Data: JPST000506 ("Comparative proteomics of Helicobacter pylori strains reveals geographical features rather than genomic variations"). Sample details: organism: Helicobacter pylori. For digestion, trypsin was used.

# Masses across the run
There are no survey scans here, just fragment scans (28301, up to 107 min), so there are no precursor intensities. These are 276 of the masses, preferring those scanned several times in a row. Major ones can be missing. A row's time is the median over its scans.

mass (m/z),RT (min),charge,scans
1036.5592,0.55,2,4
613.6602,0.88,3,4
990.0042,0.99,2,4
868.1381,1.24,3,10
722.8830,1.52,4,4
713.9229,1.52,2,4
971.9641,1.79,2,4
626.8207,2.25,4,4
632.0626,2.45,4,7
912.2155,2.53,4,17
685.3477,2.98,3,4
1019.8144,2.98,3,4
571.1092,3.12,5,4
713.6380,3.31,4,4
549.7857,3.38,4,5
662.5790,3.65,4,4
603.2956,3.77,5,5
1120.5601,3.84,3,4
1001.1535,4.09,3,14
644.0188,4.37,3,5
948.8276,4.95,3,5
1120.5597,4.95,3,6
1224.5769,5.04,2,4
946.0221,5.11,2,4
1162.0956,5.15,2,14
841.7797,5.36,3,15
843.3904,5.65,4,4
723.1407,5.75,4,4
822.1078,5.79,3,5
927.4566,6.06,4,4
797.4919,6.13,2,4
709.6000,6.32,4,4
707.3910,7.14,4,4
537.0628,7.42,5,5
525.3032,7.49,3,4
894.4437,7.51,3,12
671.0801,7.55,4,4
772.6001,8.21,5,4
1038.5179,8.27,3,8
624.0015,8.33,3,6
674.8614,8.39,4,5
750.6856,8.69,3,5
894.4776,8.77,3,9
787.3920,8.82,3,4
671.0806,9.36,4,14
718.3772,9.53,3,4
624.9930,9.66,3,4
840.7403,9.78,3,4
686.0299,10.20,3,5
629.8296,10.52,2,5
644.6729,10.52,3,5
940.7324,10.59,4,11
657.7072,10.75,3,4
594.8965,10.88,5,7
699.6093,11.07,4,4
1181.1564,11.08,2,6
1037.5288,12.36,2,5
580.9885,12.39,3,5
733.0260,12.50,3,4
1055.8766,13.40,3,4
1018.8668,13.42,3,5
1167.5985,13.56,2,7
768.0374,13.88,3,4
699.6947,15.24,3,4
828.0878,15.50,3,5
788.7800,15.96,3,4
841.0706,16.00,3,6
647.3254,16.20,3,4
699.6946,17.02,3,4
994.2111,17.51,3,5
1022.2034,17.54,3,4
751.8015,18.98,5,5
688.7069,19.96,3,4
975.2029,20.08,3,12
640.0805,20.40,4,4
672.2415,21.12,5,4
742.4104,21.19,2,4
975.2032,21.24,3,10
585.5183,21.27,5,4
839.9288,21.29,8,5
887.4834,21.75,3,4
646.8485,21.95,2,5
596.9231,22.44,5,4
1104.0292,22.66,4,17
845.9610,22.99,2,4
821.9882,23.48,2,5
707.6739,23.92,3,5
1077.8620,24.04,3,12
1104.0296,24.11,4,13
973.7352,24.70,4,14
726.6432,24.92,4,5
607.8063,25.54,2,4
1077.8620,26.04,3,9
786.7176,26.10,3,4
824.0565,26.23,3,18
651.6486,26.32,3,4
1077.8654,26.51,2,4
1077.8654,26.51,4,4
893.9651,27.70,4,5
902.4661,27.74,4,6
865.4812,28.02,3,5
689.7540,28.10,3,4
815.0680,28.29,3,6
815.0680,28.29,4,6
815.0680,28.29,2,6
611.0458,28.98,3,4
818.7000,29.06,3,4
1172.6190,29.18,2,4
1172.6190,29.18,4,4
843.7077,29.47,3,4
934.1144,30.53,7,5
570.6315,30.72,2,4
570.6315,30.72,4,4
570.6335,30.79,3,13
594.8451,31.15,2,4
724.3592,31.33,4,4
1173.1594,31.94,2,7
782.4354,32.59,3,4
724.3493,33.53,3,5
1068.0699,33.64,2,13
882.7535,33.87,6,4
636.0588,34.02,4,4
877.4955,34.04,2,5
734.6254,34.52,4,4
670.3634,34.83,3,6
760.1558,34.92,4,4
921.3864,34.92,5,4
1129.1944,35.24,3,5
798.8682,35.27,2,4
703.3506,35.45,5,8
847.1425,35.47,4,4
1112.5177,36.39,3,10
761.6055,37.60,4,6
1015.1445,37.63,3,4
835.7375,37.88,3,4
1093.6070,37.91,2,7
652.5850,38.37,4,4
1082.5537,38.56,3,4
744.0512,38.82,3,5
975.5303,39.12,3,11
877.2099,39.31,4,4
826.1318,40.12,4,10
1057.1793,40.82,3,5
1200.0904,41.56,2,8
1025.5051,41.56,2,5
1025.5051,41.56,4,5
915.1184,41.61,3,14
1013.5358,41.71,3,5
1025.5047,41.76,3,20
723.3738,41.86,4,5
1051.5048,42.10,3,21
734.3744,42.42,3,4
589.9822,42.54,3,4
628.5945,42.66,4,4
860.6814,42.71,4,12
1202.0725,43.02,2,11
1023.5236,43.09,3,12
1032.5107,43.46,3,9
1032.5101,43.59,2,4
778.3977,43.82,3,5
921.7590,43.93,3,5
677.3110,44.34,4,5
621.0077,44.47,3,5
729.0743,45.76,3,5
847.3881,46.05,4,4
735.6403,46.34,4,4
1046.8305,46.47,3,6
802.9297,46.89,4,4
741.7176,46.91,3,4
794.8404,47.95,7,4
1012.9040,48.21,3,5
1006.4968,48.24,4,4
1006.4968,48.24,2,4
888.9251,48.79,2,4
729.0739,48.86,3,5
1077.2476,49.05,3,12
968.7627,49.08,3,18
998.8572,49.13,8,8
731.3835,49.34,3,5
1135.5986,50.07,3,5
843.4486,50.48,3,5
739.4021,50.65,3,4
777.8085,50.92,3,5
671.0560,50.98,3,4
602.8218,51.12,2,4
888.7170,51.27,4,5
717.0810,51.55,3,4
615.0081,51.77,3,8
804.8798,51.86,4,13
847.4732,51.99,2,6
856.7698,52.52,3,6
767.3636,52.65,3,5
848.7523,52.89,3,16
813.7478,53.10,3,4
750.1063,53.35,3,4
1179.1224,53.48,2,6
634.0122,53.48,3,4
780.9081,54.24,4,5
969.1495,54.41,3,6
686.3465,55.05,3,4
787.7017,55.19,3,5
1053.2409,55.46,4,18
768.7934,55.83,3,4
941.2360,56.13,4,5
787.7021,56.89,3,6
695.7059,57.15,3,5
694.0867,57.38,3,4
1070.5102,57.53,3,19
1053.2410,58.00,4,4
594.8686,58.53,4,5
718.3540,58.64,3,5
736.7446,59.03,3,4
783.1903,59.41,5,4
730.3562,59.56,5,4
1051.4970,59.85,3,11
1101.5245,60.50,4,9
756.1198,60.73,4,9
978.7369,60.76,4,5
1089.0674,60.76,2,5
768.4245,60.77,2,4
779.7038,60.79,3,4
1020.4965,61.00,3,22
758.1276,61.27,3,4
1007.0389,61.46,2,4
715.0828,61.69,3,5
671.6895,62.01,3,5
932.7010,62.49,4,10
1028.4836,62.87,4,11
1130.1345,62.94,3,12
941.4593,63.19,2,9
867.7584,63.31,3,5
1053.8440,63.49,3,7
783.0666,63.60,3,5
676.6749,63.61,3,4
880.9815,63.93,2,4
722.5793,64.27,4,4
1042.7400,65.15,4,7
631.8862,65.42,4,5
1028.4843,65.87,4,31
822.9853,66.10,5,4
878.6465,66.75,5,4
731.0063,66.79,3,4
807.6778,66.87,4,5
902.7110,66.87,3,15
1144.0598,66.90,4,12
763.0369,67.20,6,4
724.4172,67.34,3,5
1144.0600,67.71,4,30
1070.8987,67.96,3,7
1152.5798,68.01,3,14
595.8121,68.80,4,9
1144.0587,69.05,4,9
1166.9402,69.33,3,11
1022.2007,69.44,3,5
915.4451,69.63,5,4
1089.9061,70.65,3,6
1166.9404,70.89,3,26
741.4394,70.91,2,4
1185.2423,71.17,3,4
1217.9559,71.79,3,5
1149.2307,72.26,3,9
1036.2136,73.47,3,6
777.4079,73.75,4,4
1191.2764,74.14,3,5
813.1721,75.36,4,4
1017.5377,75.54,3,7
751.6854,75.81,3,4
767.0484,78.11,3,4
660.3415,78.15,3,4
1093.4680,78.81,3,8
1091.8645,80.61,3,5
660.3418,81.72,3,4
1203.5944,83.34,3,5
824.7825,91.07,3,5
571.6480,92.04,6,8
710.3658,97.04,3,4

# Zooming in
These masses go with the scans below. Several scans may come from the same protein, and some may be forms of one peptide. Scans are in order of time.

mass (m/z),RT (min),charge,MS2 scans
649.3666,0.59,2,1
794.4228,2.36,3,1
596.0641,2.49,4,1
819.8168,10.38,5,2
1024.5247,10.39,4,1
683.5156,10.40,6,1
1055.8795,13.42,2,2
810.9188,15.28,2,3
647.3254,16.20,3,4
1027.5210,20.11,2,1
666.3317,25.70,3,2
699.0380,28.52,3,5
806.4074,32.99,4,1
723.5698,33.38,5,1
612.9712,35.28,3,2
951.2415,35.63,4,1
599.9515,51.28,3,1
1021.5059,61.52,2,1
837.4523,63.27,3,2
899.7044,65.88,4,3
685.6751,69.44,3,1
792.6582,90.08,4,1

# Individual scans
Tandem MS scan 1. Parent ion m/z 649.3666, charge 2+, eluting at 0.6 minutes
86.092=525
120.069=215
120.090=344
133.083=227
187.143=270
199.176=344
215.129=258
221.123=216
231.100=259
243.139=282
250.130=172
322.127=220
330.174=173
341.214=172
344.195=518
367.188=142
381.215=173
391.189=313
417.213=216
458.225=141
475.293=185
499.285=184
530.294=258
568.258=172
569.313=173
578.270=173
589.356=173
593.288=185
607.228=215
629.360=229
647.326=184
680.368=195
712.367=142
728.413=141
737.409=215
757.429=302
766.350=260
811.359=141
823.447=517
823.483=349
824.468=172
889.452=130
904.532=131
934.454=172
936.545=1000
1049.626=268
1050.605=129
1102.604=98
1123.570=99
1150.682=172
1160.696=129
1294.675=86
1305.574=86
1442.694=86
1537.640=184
Suggested sequence: FTILSFSLLEK
Assignment confidence: firm
Source protein: Outer membrane protein (BB432_00130, A0AAX0RKH7)
Ions assigned:
- 344.20: b3-H2O
- 475.29: b4
- 589.36: y5
- 823.45: y7
- 936.55: y8
- 1049.63: y9
- 1150.68: y10

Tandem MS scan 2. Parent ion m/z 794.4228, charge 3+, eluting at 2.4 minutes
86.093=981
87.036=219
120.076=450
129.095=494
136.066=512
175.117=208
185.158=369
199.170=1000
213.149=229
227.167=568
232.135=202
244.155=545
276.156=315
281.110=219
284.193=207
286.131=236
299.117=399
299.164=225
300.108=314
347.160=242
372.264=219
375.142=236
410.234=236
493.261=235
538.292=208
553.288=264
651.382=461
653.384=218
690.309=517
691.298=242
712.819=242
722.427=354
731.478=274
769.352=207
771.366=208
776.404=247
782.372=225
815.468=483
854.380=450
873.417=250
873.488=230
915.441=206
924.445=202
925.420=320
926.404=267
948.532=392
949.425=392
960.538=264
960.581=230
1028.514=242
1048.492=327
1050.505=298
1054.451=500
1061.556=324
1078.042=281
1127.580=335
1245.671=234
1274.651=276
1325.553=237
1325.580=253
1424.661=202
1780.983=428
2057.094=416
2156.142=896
Suggested sequence: LLVC(cam)DIREQFFNDVLFKPK
Assignment confidence: good
Source protein: NFACT protein RNA binding domain-containing protein (HPATCC43504_00208, A0AAD1G399)
Ions assigned:
- 372.26: y3
- 731.48: y6
- 960.54: y8
- 1028.51: y16++
- 1078.04: y17++
- 1127.58: b9
- 1274.65: b10
- 1780.98: y14

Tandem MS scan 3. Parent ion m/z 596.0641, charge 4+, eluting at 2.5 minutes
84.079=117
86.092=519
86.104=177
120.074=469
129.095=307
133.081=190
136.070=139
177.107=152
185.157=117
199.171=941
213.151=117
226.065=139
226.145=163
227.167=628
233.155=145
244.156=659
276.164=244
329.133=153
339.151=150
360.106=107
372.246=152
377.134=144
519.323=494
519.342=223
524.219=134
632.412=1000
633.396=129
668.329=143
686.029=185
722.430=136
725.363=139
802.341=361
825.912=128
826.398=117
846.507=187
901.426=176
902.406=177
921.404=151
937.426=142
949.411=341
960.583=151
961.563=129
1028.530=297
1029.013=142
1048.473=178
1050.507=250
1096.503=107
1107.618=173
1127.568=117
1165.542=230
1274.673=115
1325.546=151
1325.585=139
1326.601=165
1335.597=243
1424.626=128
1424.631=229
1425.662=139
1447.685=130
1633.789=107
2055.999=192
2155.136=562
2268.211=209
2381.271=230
Same neutral mass as scan 2, at another charge and at about the same time. Shared peaks include scan 2's b9, b10 and y16++.
Suggested sequence: LLVC(cam)DIREQFFNDVLFKPK
Assignment confidence: firm
Source protein: NFACT protein RNA binding domain-containing protein (HPATCC43504_00208, A0AAD1G399)
Ions assigned:
- 84.08: immonium K-NH3
- 519.32: y4
- 632.41: y5
- 825.91: b13++
- 846.51: y7
- 1028.53: y16++
- 1107.62: y9
- 1127.57: b9
- 1274.67: b10
- 1633.79: b13-NH3
- 2056.00: y16
- 2155.14: y17
- 2268.21: y18
- 2381.27: p

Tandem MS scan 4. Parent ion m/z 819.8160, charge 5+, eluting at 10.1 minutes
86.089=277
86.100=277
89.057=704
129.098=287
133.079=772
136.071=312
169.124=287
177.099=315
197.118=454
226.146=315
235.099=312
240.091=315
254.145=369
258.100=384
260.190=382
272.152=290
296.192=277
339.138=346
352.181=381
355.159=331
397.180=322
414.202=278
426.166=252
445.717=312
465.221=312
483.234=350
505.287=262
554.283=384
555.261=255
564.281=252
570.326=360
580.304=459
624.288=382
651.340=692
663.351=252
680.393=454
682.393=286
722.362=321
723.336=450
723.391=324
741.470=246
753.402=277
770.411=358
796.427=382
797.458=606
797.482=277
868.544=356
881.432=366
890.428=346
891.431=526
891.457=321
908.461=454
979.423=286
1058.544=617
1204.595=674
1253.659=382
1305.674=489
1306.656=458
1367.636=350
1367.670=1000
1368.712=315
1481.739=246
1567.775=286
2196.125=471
Suggested sequence: QEPKQEPAPVVEEKPAVESGTIIASIYFDFDKYEIK
Assignment confidence: tentative
Source protein: a variant or close relative of Peptidoglycan-binding protein (BIZ48_07135, A0A1Q9JC45), if the peptide is right
Ions assigned:
- 355.16: b3
- 445.72: b8-H2O++
- 680.39: y5
- 722.36: b13-H2O++
- 723.34: b6-NH3
- 890.43: b8-H2O
- 891.43: b8-NH3
- 908.46: b8
- 1204.60: y9
- 1253.66: y22++
- 1367.64: y10
- 1567.78: y12

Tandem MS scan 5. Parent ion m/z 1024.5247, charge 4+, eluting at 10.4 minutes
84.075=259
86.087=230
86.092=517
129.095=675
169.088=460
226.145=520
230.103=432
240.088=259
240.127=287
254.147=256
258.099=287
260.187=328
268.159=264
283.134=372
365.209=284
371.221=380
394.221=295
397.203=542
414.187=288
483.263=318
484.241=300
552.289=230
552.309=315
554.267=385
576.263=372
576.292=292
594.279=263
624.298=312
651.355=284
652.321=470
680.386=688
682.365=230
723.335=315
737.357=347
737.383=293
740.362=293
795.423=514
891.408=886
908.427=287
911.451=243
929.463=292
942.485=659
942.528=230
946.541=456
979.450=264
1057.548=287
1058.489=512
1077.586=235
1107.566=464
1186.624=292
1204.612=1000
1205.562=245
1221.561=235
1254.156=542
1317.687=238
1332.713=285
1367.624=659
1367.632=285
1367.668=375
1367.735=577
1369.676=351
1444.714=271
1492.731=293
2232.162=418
Suggested sequence: QEPKQEPAPVVEEKPAVESGTIIASIYFDFDKYEIK
Assignment confidence: good
Source protein: a variant or close relative of Peptidoglycan-binding protein (BIZ48_07135, A0A1Q9JC45)
Ions assigned:
- 483.26: b4
- 484.24: internal-EEKP
- 552.31: y4
- 554.27: internal-FDKY
- 594.28: b5-NH3
- 680.39: y5
- 723.34: b6-NH3
- 740.36: b6
- 795.42: y6
- 891.41: b8-NH3
- 942.49: y7
- 1107.57: b21-NH3++
- 1186.62: b11-NH3
- 1204.61: y9
- 1317.69: y23++
- 1332.71: b12
- 1367.67: y10
- 1444.71: b13-NH3

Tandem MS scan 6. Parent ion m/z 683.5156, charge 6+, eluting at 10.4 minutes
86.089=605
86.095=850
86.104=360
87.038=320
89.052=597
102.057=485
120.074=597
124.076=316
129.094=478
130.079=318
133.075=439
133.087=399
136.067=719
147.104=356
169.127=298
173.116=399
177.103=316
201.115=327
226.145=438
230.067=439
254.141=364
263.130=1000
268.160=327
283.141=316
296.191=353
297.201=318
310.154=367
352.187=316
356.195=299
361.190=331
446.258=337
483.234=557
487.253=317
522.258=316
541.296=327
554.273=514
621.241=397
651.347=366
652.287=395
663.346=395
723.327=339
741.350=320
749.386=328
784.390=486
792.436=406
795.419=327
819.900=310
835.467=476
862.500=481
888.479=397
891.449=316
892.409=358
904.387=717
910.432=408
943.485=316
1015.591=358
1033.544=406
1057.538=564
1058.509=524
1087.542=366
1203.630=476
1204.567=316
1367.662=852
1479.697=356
Suggested sequence: EEPKQEPAPVVEEKPAVESGTIIASIYFDFDKYEIK
Assignment confidence: tentative
Ions assigned:
- 86.10: immonium L/I
- 102.06: a1
- 651.35: internal-PKQEPA
- 723.33: b6-H2O
- 741.35: b6
- 784.39: y12++
- 795.42: y6
- 819.90: y13++
- 892.41: b8-NH3
- 1057.54: y8
- 1087.54: b10-H2O
- 1204.57: y9
- 1367.66: y10

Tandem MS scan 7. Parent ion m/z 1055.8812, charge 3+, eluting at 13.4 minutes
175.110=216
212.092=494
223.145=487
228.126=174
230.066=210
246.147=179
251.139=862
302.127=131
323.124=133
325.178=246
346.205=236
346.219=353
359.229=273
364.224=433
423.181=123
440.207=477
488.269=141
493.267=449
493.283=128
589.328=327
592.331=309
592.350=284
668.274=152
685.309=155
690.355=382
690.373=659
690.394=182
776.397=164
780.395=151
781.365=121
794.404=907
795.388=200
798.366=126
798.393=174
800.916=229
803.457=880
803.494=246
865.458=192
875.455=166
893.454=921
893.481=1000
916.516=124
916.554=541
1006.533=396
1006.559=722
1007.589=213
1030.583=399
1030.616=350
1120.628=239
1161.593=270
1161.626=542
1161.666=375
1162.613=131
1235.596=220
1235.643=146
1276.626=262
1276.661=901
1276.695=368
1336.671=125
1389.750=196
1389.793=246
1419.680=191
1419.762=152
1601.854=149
Suggested sequence: HLIEVSDVINDTTQPNLDMNLLTTEIAR
Assignment confidence: firm
Source protein: Penicillin-binding protein activator LpoB (lpoB, A0AB37UYN0)
Ions assigned:
- 346.22: b3-H2O
- 493.28: b4
- 589.33: y5
- 592.35: b5
- 690.37: y6
- 776.40: b7-H2O
- 794.40: b7
- 800.92: y14++
- 803.46: y7
- 875.46: b8-H2O
- 893.48: b8
- 916.55: y8
- 1006.56: b9
- 1030.58: y9
- 1161.63: y10
- 1235.60: y22-NH3++
- 1235.64: b11
- 1276.66: y11
- 1336.67: b12
- 1389.75: y12

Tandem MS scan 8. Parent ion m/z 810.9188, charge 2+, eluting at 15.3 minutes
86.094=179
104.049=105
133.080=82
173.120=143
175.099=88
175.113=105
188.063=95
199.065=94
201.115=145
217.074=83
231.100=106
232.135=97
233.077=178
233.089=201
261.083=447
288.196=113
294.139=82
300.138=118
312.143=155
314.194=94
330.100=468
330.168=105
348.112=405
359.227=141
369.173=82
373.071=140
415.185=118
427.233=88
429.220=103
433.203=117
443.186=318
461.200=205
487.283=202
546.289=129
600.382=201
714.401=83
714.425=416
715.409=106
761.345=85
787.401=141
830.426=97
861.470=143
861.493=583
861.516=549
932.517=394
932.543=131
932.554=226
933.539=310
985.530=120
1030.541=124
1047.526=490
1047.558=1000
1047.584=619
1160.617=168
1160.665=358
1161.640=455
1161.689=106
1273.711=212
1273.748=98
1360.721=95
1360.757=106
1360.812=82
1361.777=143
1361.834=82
Suggested sequence: MESLLDAFNIQAIR
Assignment confidence: firm
Source protein: ABC transporter (AA977_03325, A0A1A9HF88)
Ions assigned:
- 86.09: immonium L/I
- 330.17: internal-ESL
- 600.38: y5
- 714.43: y6
- 861.49: y7
- 1047.56: y9
- 1360.76: y12

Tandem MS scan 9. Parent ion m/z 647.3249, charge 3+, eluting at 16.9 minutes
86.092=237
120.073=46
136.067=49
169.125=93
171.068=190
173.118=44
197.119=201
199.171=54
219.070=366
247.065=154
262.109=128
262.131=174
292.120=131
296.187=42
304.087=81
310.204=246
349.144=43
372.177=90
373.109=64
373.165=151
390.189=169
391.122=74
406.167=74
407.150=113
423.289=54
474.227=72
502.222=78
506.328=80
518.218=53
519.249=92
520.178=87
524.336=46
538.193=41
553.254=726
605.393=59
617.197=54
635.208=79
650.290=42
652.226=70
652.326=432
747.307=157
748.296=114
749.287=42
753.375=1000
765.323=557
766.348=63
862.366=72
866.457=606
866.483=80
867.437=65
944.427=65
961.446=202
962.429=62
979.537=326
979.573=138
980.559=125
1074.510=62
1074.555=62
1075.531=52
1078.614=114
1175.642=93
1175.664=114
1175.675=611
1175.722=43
Suggested sequence: DMGSFNIPVIITVYQDK
Assignment confidence: firm
Source protein: Large ribosomal subunit protein uL11 (rplK, P66052)
Ions assigned:
- 373.11: b4-H2O
- 373.17: y3-NH3
- 390.19: y3
- 391.12: b4
- 406.17: internal-GSFN
- 520.18: b5-H2O
- 538.19: b5
- 553.25: y4
- 635.21: b6-NH3
- 652.23: b6
- 652.33: y5
- 747.31: b7-H2O
- 748.30: b7-NH3
- 753.38: y6
- 765.32: b7
- 862.37: b8
- 866.46: y7
- 944.43: b9-NH3
- 961.45: b9
- 979.54: y8
- 1074.51: b10
- 1078.61: y9
- 1175.66: y10

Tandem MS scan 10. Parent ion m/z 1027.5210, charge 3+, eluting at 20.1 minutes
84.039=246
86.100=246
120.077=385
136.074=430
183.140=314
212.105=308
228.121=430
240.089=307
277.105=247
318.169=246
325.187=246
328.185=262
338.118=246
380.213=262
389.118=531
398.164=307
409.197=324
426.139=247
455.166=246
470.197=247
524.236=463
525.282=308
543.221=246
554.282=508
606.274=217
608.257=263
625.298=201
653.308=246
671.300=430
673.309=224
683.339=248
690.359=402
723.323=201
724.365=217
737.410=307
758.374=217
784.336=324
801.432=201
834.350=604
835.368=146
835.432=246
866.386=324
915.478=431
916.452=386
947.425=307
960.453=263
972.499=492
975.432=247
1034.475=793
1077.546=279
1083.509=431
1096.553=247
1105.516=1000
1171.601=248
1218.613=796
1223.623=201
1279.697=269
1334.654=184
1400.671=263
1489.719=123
Suggested sequence: EEPAPVVEEKPAVESGTIIASIYFDFDK
Assignment confidence: tentative
Source protein: a variant or close relative of Peptidoglycan-binding protein (BIZ48_07135, A0A1Q9JC45), if the peptide is right
Ions assigned:
- 136.07: immonium Y
- 328.19: internal-VVE
- 524.24: b5
- 554.28: internal-PVVEE
- 671.30: y5
- 834.35: y6
- 1034.48: y8
- 1105.52: y9
- 1218.61: y10

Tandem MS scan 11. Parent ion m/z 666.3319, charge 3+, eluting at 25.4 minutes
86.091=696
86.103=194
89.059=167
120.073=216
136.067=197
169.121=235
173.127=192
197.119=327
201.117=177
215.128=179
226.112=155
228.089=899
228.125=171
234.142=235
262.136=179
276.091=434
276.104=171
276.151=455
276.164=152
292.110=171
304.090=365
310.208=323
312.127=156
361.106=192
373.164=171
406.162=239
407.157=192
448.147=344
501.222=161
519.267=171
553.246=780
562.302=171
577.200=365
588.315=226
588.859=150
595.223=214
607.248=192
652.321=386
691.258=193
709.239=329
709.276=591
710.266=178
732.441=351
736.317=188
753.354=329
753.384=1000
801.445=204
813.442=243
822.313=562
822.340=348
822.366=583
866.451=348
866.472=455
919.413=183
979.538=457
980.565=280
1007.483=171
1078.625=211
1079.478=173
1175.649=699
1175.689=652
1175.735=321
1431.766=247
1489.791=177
Relative to scan 9, this peptide measures about 57.02 Da heavier. Recurring here: that scan's y5, y6, y7, y8, y9 and y10. Shifted by that mass: scan 9's b4 to 448.15, b5 to 595.22, b7 to 822.34.
Suggested sequence: (cam)-DMGSFNIPVIITVYQDK
Assignment confidence: fair
Source protein: Large ribosomal subunit protein uL11 (rplK, P66052), if the peptide is right
Ions assigned:
- 262.14: y2
- 276.10: a2
- 304.09: b2
- 310.21: internal-IPV
- 373.16: y3-NH3
- 407.16: internal-YQD
- 448.15: b4
- 577.20: b5-H2O
- 595.22: b5
- 652.32: y5
- 691.26: b6-H2O
- 753.38: y6
- 822.34: b7
- 866.47: y7
- 919.41: b8
- 979.54: y8
- 1078.63: y9
- 1175.65: y10

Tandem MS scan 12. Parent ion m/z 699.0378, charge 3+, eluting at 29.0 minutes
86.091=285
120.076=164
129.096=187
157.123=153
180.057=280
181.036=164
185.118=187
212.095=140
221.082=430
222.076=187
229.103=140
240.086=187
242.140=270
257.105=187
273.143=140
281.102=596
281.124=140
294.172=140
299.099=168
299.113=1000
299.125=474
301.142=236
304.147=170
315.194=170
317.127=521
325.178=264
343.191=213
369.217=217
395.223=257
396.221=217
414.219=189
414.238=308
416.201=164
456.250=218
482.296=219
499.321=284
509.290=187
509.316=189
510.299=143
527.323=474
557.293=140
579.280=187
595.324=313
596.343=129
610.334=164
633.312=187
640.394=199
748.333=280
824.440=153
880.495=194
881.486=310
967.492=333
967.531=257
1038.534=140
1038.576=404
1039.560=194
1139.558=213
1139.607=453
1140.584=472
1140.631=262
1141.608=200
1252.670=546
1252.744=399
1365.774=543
Suggested sequence: IEQEKQNIREHLETSLK
Assignment confidence: tentative
Source protein: Cytotoxic-associated protein L (cagL, A0A059UFH4), if the peptide is right
Ions assigned:
- 414.24: y7++
- 824.44: b13++
- 1139.61: b9

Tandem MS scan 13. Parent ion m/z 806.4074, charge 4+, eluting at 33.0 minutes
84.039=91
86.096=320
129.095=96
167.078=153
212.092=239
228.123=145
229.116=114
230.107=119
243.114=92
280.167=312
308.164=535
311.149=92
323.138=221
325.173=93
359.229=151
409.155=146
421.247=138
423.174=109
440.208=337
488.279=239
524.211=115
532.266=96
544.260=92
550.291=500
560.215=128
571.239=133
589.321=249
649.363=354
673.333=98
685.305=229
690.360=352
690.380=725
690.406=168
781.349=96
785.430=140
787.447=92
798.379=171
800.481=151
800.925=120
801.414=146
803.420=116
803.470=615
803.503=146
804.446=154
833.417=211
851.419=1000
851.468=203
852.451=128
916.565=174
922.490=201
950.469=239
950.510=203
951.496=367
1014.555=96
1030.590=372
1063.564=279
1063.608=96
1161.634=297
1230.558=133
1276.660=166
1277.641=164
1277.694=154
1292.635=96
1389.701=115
Against scan 7, this peptide measures about 56.98 Da heavier. Shared peaks include scan 7's y5, y6, y7, y9, y10, y11 and y14++. Moved by the same mass: that scan's b11 to 1292.64.
Suggested sequence: (cam)-HLIEVSDVINDTTQPNLDMNLLTTEIAR
Assignment confidence: tentative
Runners-up: H(cam)LIEVSDVINDTTQPNLDMNLLTTEIAR (speculative)
Localization is not certain.
Source protein: Penicillin-binding protein activator LpoB (lpoB, A0AB37UYN0), if the peptide is right
Ions assigned, taking the likeliest candidate:
- 86.10: immonium L/I
- 229.12: internal-EV
- 488.28: y4
- 550.29: b4
- 589.32: y5
- 649.36: b5
- 690.38: y6
- 800.93: y14++
- 803.47: y7
- 833.42: b7-H2O
- 851.42: b7
- 950.51: b8
- 1030.59: y9
- 1063.56: b9
- 1161.63: y10
- 1276.66: y11
- 1292.64: b11

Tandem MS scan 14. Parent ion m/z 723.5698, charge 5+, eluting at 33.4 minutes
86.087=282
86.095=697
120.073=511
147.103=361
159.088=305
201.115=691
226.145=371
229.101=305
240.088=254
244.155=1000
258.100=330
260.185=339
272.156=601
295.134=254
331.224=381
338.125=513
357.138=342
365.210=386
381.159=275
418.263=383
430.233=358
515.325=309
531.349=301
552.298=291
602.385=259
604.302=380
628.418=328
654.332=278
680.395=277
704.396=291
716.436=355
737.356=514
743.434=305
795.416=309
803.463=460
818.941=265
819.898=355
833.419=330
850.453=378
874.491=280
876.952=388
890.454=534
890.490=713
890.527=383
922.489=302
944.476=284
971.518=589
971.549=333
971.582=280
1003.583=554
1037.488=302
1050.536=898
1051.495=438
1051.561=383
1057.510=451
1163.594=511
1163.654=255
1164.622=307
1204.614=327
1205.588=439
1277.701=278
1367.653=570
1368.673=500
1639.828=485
Suggested sequence: QEPAPVVEEKPAVESGTIIASIYFDFDKYEIK selected as M+1
Assignment confidence: speculative
Runners-up: EEPAPVVEEKPAVESGTIIASIYFDFDKYEIK (speculative)
More than one peptide fits the precursor and some of the fragments.
Source protein: a variant or close relative of Peptidoglycan-binding protein (BIZ48_07135, A0A1Q9JC45), if the peptide is right
Ions assigned, taking the likeliest candidate:
- 86.10: immonium L/I
- 338.13: b3-NH3
- 552.30: y4
- 604.30: b6-H2O
- 680.40: y5
- 795.42: y6
- 819.90: y13++
- 1057.51: y8
- 1204.61: b11
- 1367.65: y10

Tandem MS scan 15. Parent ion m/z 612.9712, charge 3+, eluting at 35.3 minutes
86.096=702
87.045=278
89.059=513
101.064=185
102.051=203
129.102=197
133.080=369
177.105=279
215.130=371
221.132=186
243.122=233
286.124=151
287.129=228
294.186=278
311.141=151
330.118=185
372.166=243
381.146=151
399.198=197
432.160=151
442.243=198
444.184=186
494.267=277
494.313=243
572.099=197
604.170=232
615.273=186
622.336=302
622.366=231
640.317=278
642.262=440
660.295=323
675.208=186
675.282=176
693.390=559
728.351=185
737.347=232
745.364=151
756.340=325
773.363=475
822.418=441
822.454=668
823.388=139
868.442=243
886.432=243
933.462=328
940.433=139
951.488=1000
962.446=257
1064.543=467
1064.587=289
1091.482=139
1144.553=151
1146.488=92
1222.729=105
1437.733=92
Suggested sequence: TSNEDLILEEAQSLFK
Assignment confidence: good
Source protein: UvrABC system protein C (uvrC, A0ABD7CC65)
Ions assigned:
- 86.10: immonium L/I
- 129.10: y1-H2O
- 294.19: y2
- 622.37: y5
- 642.26: b6-H2O
- 660.30: b6
- 693.39: y6
- 756.34: b7-NH3
- 773.36: b7
- 822.45: y7
- 868.44: y15++
- 933.46: y8-H2O
- 951.49: y8
- 1064.54: y9
- 1144.55: b10

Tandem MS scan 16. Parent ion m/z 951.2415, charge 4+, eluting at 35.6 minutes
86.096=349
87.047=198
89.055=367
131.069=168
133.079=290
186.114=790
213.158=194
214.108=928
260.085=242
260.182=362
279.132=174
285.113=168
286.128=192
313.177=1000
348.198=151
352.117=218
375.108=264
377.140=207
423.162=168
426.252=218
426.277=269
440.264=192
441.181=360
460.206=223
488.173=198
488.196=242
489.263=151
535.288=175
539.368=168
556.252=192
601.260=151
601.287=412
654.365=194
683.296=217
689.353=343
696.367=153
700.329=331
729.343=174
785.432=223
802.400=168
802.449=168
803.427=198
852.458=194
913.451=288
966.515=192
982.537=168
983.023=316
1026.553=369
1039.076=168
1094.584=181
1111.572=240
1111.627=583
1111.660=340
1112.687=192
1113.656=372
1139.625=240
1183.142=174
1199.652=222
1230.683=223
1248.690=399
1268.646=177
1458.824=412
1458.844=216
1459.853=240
Suggested sequence: NVVLIDSGDLLQGNSAELFNDEPIHPLVLAENDLK
Assignment confidence: good
Source protein: Bifunctional metallophosphatase/5'-nucleotidase (HK440_01450, A0AAE7ARC7)
Ions assigned:
- 86.10: immonium L/I
- 260.09: internal-DSG
- 426.28: b4
- 489.26: y4
- 601.29: y5-NH3
- 689.35: y6
- 785.43: y14-H2O++
- 913.45: b9
- 1026.55: b10
- 1094.58: y19-H2O++
- 1111.63: y10
- 1139.63: b11
- 1230.68: y11-H2O
- 1248.69: y11
- 1458.82: y13

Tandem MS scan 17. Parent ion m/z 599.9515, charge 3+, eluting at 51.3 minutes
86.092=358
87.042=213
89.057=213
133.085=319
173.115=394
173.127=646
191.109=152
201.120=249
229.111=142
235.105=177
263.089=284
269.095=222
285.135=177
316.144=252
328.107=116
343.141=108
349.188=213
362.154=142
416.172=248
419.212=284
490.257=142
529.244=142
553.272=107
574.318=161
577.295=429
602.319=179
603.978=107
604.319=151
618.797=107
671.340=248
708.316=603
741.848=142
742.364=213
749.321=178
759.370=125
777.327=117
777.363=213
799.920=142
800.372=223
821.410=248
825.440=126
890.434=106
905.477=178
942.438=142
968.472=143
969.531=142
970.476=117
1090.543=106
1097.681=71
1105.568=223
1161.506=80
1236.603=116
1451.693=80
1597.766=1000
Suggested sequence: SLDFVMHFLMSASGQK
Assignment confidence: firm
Source protein: Restriction endonuclease subunit S (HK440_03365, A0AAE7ASQ3)
Ions assigned:
- 173.13: a2
- 201.12: b2
- 316.14: b3
- 416.17: internal-MHF
- 490.26: y5
- 553.27: y10++
- 577.30: y6
- 618.80: y11++
- 708.32: y7
- 741.85: y13++
- 821.41: y8
- 968.47: y9
- 1090.54: b9
- 1236.60: y11
- 1597.77: y14

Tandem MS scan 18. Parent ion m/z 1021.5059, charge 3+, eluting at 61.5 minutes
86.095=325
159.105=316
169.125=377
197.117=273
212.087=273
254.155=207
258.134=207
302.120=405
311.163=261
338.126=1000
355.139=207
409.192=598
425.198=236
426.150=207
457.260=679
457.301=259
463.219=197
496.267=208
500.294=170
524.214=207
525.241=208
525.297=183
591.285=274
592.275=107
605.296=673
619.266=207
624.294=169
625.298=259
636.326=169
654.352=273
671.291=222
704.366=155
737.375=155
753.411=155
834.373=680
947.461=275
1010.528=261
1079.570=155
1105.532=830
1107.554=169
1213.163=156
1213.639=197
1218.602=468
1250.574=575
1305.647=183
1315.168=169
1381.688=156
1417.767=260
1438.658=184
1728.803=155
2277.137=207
Suggested sequence: (pyro)-QEPAPVVEEKPAVESGTIIASIYFDFDK
Assignment confidence: good
Source protein: a variant or close relative of Peptidoglycan-binding protein (BIZ48_07135, A0A1Q9JC45)
Ions assigned:
- 86.10: immonium L/I
- 605.30: b6
- 704.37: b7
- 834.37: y6
- 947.46: y7
- 1105.53: y9
- 1218.60: y10

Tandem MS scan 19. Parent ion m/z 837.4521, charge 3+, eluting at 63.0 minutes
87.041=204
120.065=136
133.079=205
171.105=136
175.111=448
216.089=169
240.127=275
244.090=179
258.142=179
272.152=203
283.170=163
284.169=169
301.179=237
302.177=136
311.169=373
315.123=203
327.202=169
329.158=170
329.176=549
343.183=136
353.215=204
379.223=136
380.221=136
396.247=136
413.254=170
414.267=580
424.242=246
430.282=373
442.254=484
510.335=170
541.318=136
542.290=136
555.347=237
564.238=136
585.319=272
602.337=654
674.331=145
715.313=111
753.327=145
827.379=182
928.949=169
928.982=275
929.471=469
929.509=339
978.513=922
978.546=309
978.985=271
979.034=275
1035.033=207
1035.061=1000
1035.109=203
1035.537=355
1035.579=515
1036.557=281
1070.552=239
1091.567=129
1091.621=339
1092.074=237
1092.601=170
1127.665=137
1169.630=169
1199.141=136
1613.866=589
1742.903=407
Suggested sequence: LGSAILVNEANELVGILSDGDVRR
Assignment confidence: good
Source protein: KpsF/GutQ family sugar-phosphate isomerase (F7218_07120, A0A7K1P1P6)
Ions assigned:
- 258.14: b3
- 311.17: b4-H2O
- 327.20: internal-LVN
- 329.18: b4
- 430.28: y3
- 555.35: b6
- 585.32: y5-NH3
- 602.34: y5
- 928.98: y17++
- 978.51: y18++
- 1035.06: y19++
- 1070.55: y10-NH3
- 1169.63: y11-NH3
- 1199.14: y23++
- 1613.87: y15
- 1742.90: y16

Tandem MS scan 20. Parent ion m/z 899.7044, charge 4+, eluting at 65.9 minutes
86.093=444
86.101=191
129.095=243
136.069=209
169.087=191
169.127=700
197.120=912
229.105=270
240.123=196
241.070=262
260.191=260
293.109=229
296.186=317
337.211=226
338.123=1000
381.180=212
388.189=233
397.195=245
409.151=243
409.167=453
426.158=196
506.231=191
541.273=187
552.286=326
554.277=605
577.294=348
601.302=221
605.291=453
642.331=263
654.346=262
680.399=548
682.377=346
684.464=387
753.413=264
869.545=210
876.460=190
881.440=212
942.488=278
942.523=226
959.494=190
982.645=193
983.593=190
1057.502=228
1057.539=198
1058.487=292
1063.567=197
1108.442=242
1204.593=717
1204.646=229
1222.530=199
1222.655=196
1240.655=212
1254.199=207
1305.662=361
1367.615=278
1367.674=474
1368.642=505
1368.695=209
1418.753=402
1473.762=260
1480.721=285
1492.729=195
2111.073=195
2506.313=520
Relative to scan 5, this peptide measures about 499.28 Da lighter. The peaks in common include scan 5's y5, y7, y9 and y10.
Suggested sequence: (pyro)-QEPAPVVEEKPAVESGTIIASIYFDFDKYEIK
Assignment confidence: good
Source protein: a variant or close relative of Peptidoglycan-binding protein (BIZ48_07135, A0A1Q9JC45)
Ions assigned:
- 381.18: a4
- 409.17: b4
- 506.23: b5
- 605.29: b6
- 680.40: y5
- 682.38: internal-PVVEEK
- 876.46: y14++
- 942.49: y7
- 1057.50: y8
- 1204.59: y9
- 1367.67: y10
- 1480.72: y11
- 2506.31: y22

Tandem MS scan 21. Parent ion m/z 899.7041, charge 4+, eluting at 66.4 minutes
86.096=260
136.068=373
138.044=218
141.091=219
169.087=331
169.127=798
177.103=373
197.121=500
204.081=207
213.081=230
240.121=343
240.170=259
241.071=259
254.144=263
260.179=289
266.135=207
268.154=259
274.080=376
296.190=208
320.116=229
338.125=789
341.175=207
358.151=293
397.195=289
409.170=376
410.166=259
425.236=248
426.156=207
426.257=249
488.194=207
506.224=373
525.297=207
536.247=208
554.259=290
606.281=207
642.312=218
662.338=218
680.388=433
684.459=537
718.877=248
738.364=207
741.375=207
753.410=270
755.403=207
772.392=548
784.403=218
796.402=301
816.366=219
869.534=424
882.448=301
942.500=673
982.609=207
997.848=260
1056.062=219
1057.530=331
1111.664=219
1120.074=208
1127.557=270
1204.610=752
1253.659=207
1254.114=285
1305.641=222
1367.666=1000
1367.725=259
The same precursor as scan 20. The peaks in common include that scan's b4, b5, y5, y7, y9 and y10.
Suggested sequence: (pyro)-QEPAPVVEEKPAVESGTIIASIYFDFDKYEIK
Assignment confidence: good
Source protein: a variant or close relative of Peptidoglycan-binding protein (BIZ48_07135, A0A1Q9JC45)
Ions assigned:
- 86.10: immonium L/I
- 409.17: b4
- 506.22: b5
- 680.39: y5
- 784.40: y12++
- 816.37: b8-NH3
- 942.50: y7
- 997.85: y26+++
- 1057.53: y8
- 1120.07: y19++
- 1204.61: y9
- 1253.66: y22++
- 1367.67: y10

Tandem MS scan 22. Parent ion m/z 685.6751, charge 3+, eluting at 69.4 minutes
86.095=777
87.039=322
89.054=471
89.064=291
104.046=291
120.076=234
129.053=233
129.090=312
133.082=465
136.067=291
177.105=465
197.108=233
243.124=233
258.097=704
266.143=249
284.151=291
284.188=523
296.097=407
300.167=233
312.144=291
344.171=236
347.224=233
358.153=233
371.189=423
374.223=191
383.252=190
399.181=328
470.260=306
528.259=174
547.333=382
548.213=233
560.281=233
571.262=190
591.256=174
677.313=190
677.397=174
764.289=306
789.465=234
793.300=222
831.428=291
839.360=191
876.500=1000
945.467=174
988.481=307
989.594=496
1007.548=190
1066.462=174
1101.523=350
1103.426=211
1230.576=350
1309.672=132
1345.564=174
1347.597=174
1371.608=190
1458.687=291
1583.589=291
Suggested sequence: GMMNIC(cam)YPVISIESILSK
Assignment confidence: tentative
Source protein: Flagellar motor switch protein FliM (AA973_02020, A0A1A9HC06), if the peptide is right
Ions assigned:
- 86.10: immonium L/I
- 347.22: y3
- 789.47: y7
- 876.50: y8
- 989.59: y9
- 1066.46: b9

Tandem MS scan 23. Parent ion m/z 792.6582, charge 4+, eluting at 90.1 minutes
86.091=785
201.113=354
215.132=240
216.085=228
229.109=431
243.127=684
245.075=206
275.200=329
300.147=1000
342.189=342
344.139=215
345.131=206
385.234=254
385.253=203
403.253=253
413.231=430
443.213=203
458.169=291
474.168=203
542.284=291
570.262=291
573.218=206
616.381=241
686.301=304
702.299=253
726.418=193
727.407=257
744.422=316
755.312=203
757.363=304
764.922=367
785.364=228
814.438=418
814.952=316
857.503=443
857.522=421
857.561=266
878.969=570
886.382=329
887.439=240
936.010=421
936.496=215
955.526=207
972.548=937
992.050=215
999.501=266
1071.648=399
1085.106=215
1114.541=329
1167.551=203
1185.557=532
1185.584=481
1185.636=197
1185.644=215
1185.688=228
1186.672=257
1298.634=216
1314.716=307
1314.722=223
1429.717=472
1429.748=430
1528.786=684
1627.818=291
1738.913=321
Suggested sequence: ADILSQEEIDALLEVVDENVDIQNVQKK
Assignment confidence: firm
Source protein: Flagellar motor switch protein FliM (AA973_02020, A0A1A9HC06)
Ions assigned:
- 385.25: y3-H2O
- 413.23: b4
- 443.21: internal-EVVD
- 616.38: y5
- 727.41: y6-NH3
- 744.42: y6
- 757.36: b7
- 814.44: y14++
- 857.52: y7
- 878.97: y15++
- 955.53: y8-NH3
- 972.55: y8
- 992.05: y17++
- 999.50: b9
- 1114.54: b10
- 1167.55: b11-H2O
- 1185.56: b11
- 1185.64: y10
- 1298.63: b12
- 1314.72: y11
- 1429.72: y12
- 1528.79: y13
- 1738.91: b16

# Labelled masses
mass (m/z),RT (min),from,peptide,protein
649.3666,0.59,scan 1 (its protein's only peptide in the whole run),FTILSFSLLEK,Outer membrane protein (A0AAX0RKH7) (rests on one peptide)
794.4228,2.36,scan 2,LLVC(cam)DIREQFFNDVLFKPK,NFACT protein RNA binding domain-containing protein (A0AAD1G399)
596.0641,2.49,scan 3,LLVC(cam)DIREQFFNDVLFKPK,NFACT protein RNA binding domain-containing protein (A0AAD1G399)
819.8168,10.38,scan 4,QEPKQEPAPVVEEKPAVESGTIIASIYFDFDKYEIK (uncertain),"a variant or close relative of Peptidoglycan-binding protein (A0A1Q9JC45), if the peptide is right"
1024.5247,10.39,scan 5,QEPKQEPAPVVEEKPAVESGTIIASIYFDFDKYEIK,a variant or close relative of Peptidoglycan-binding protein (A0A1Q9JC45)
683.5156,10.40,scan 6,EEPKQEPAPVVEEKPAVESGTIIASIYFDFDKYEIK (uncertain),-
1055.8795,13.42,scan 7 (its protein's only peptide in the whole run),HLIEVSDVINDTTQPNLDMNLLTTEIAR,lpoB (rests on one peptide)
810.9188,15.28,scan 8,MESLLDAFNIQAIR,ABC transporter (A0A1A9HF88)
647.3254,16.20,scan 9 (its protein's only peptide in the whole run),DMGSFNIPVIITVYQDK,rplK (rests on one peptide)
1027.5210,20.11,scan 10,EEPAPVVEEKPAVESGTIIASIYFDFDK (uncertain),"a variant or close relative of Peptidoglycan-binding protein (A0A1Q9JC45), if the peptide is right"
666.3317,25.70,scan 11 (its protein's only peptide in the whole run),(cam)-DMGSFNIPVIITVYQDK (uncertain),"rplK, if the peptide is right (rests on one peptide)"
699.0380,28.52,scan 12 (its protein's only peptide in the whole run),IEQEKQNIREHLETSLK (uncertain),"cagL, if the peptide is right (rests on one peptide)"
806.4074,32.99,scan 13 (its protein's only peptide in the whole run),(cam)-HLIEVSDVINDTTQPNLDMNLLTTEIAR (uncertain),"lpoB, if the peptide is right (rests on one peptide)"
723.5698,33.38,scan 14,QEPAPVVEEKPAVESGTIIASIYFDFDKYEIK selected as M+1 (only a guess),"a variant or close relative of Peptidoglycan-binding protein (A0A1Q9JC45), if the peptide is right"
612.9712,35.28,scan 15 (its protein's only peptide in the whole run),TSNEDLILEEAQSLFK,uvrC (rests on one peptide)
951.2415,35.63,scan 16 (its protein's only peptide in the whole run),NVVLIDSGDLLQGNSAELFNDEPIHPLVLAENDLK,Bifunctional metallophosphatase/5'-nucleotidase (A0AAE7ARC7) (rests on one peptide)
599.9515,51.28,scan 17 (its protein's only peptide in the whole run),SLDFVMHFLMSASGQK,Restriction endonuclease subunit S (A0AAE7ASQ3) (rests on one peptide)
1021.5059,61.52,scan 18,(pyro)-QEPAPVVEEKPAVESGTIIASIYFDFDK,a variant or close relative of Peptidoglycan-binding protein (A0A1Q9JC45)
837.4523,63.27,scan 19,LGSAILVNEANELVGILSDGDVRR,KpsF/GutQ family sugar-phosphate isomerase (A0A7K1P1P6)
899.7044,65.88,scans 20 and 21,(pyro)-QEPAPVVEEKPAVESGTIIASIYFDFDKYEIK,a variant or close relative of Peptidoglycan-binding protein (A0A1Q9JC45)
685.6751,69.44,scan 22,GMMNIC(cam)YPVISIESILSK (uncertain),"Flagellar motor switch protein FliM (A0A1A9HC06), if the peptide is right"
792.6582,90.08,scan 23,ADILSQEEIDALLEVVDENVDIQNVQKK,Flagellar motor switch protein FliM (A0A1A9HC06)

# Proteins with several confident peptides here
- Scans 5, 18, 20 and 21: 3 peptides of Peptidoglycan-binding protein (BIZ48_07135, A0A1Q9JC45) or of its close relatives. Scans 4, 10 and 14 may belong here too.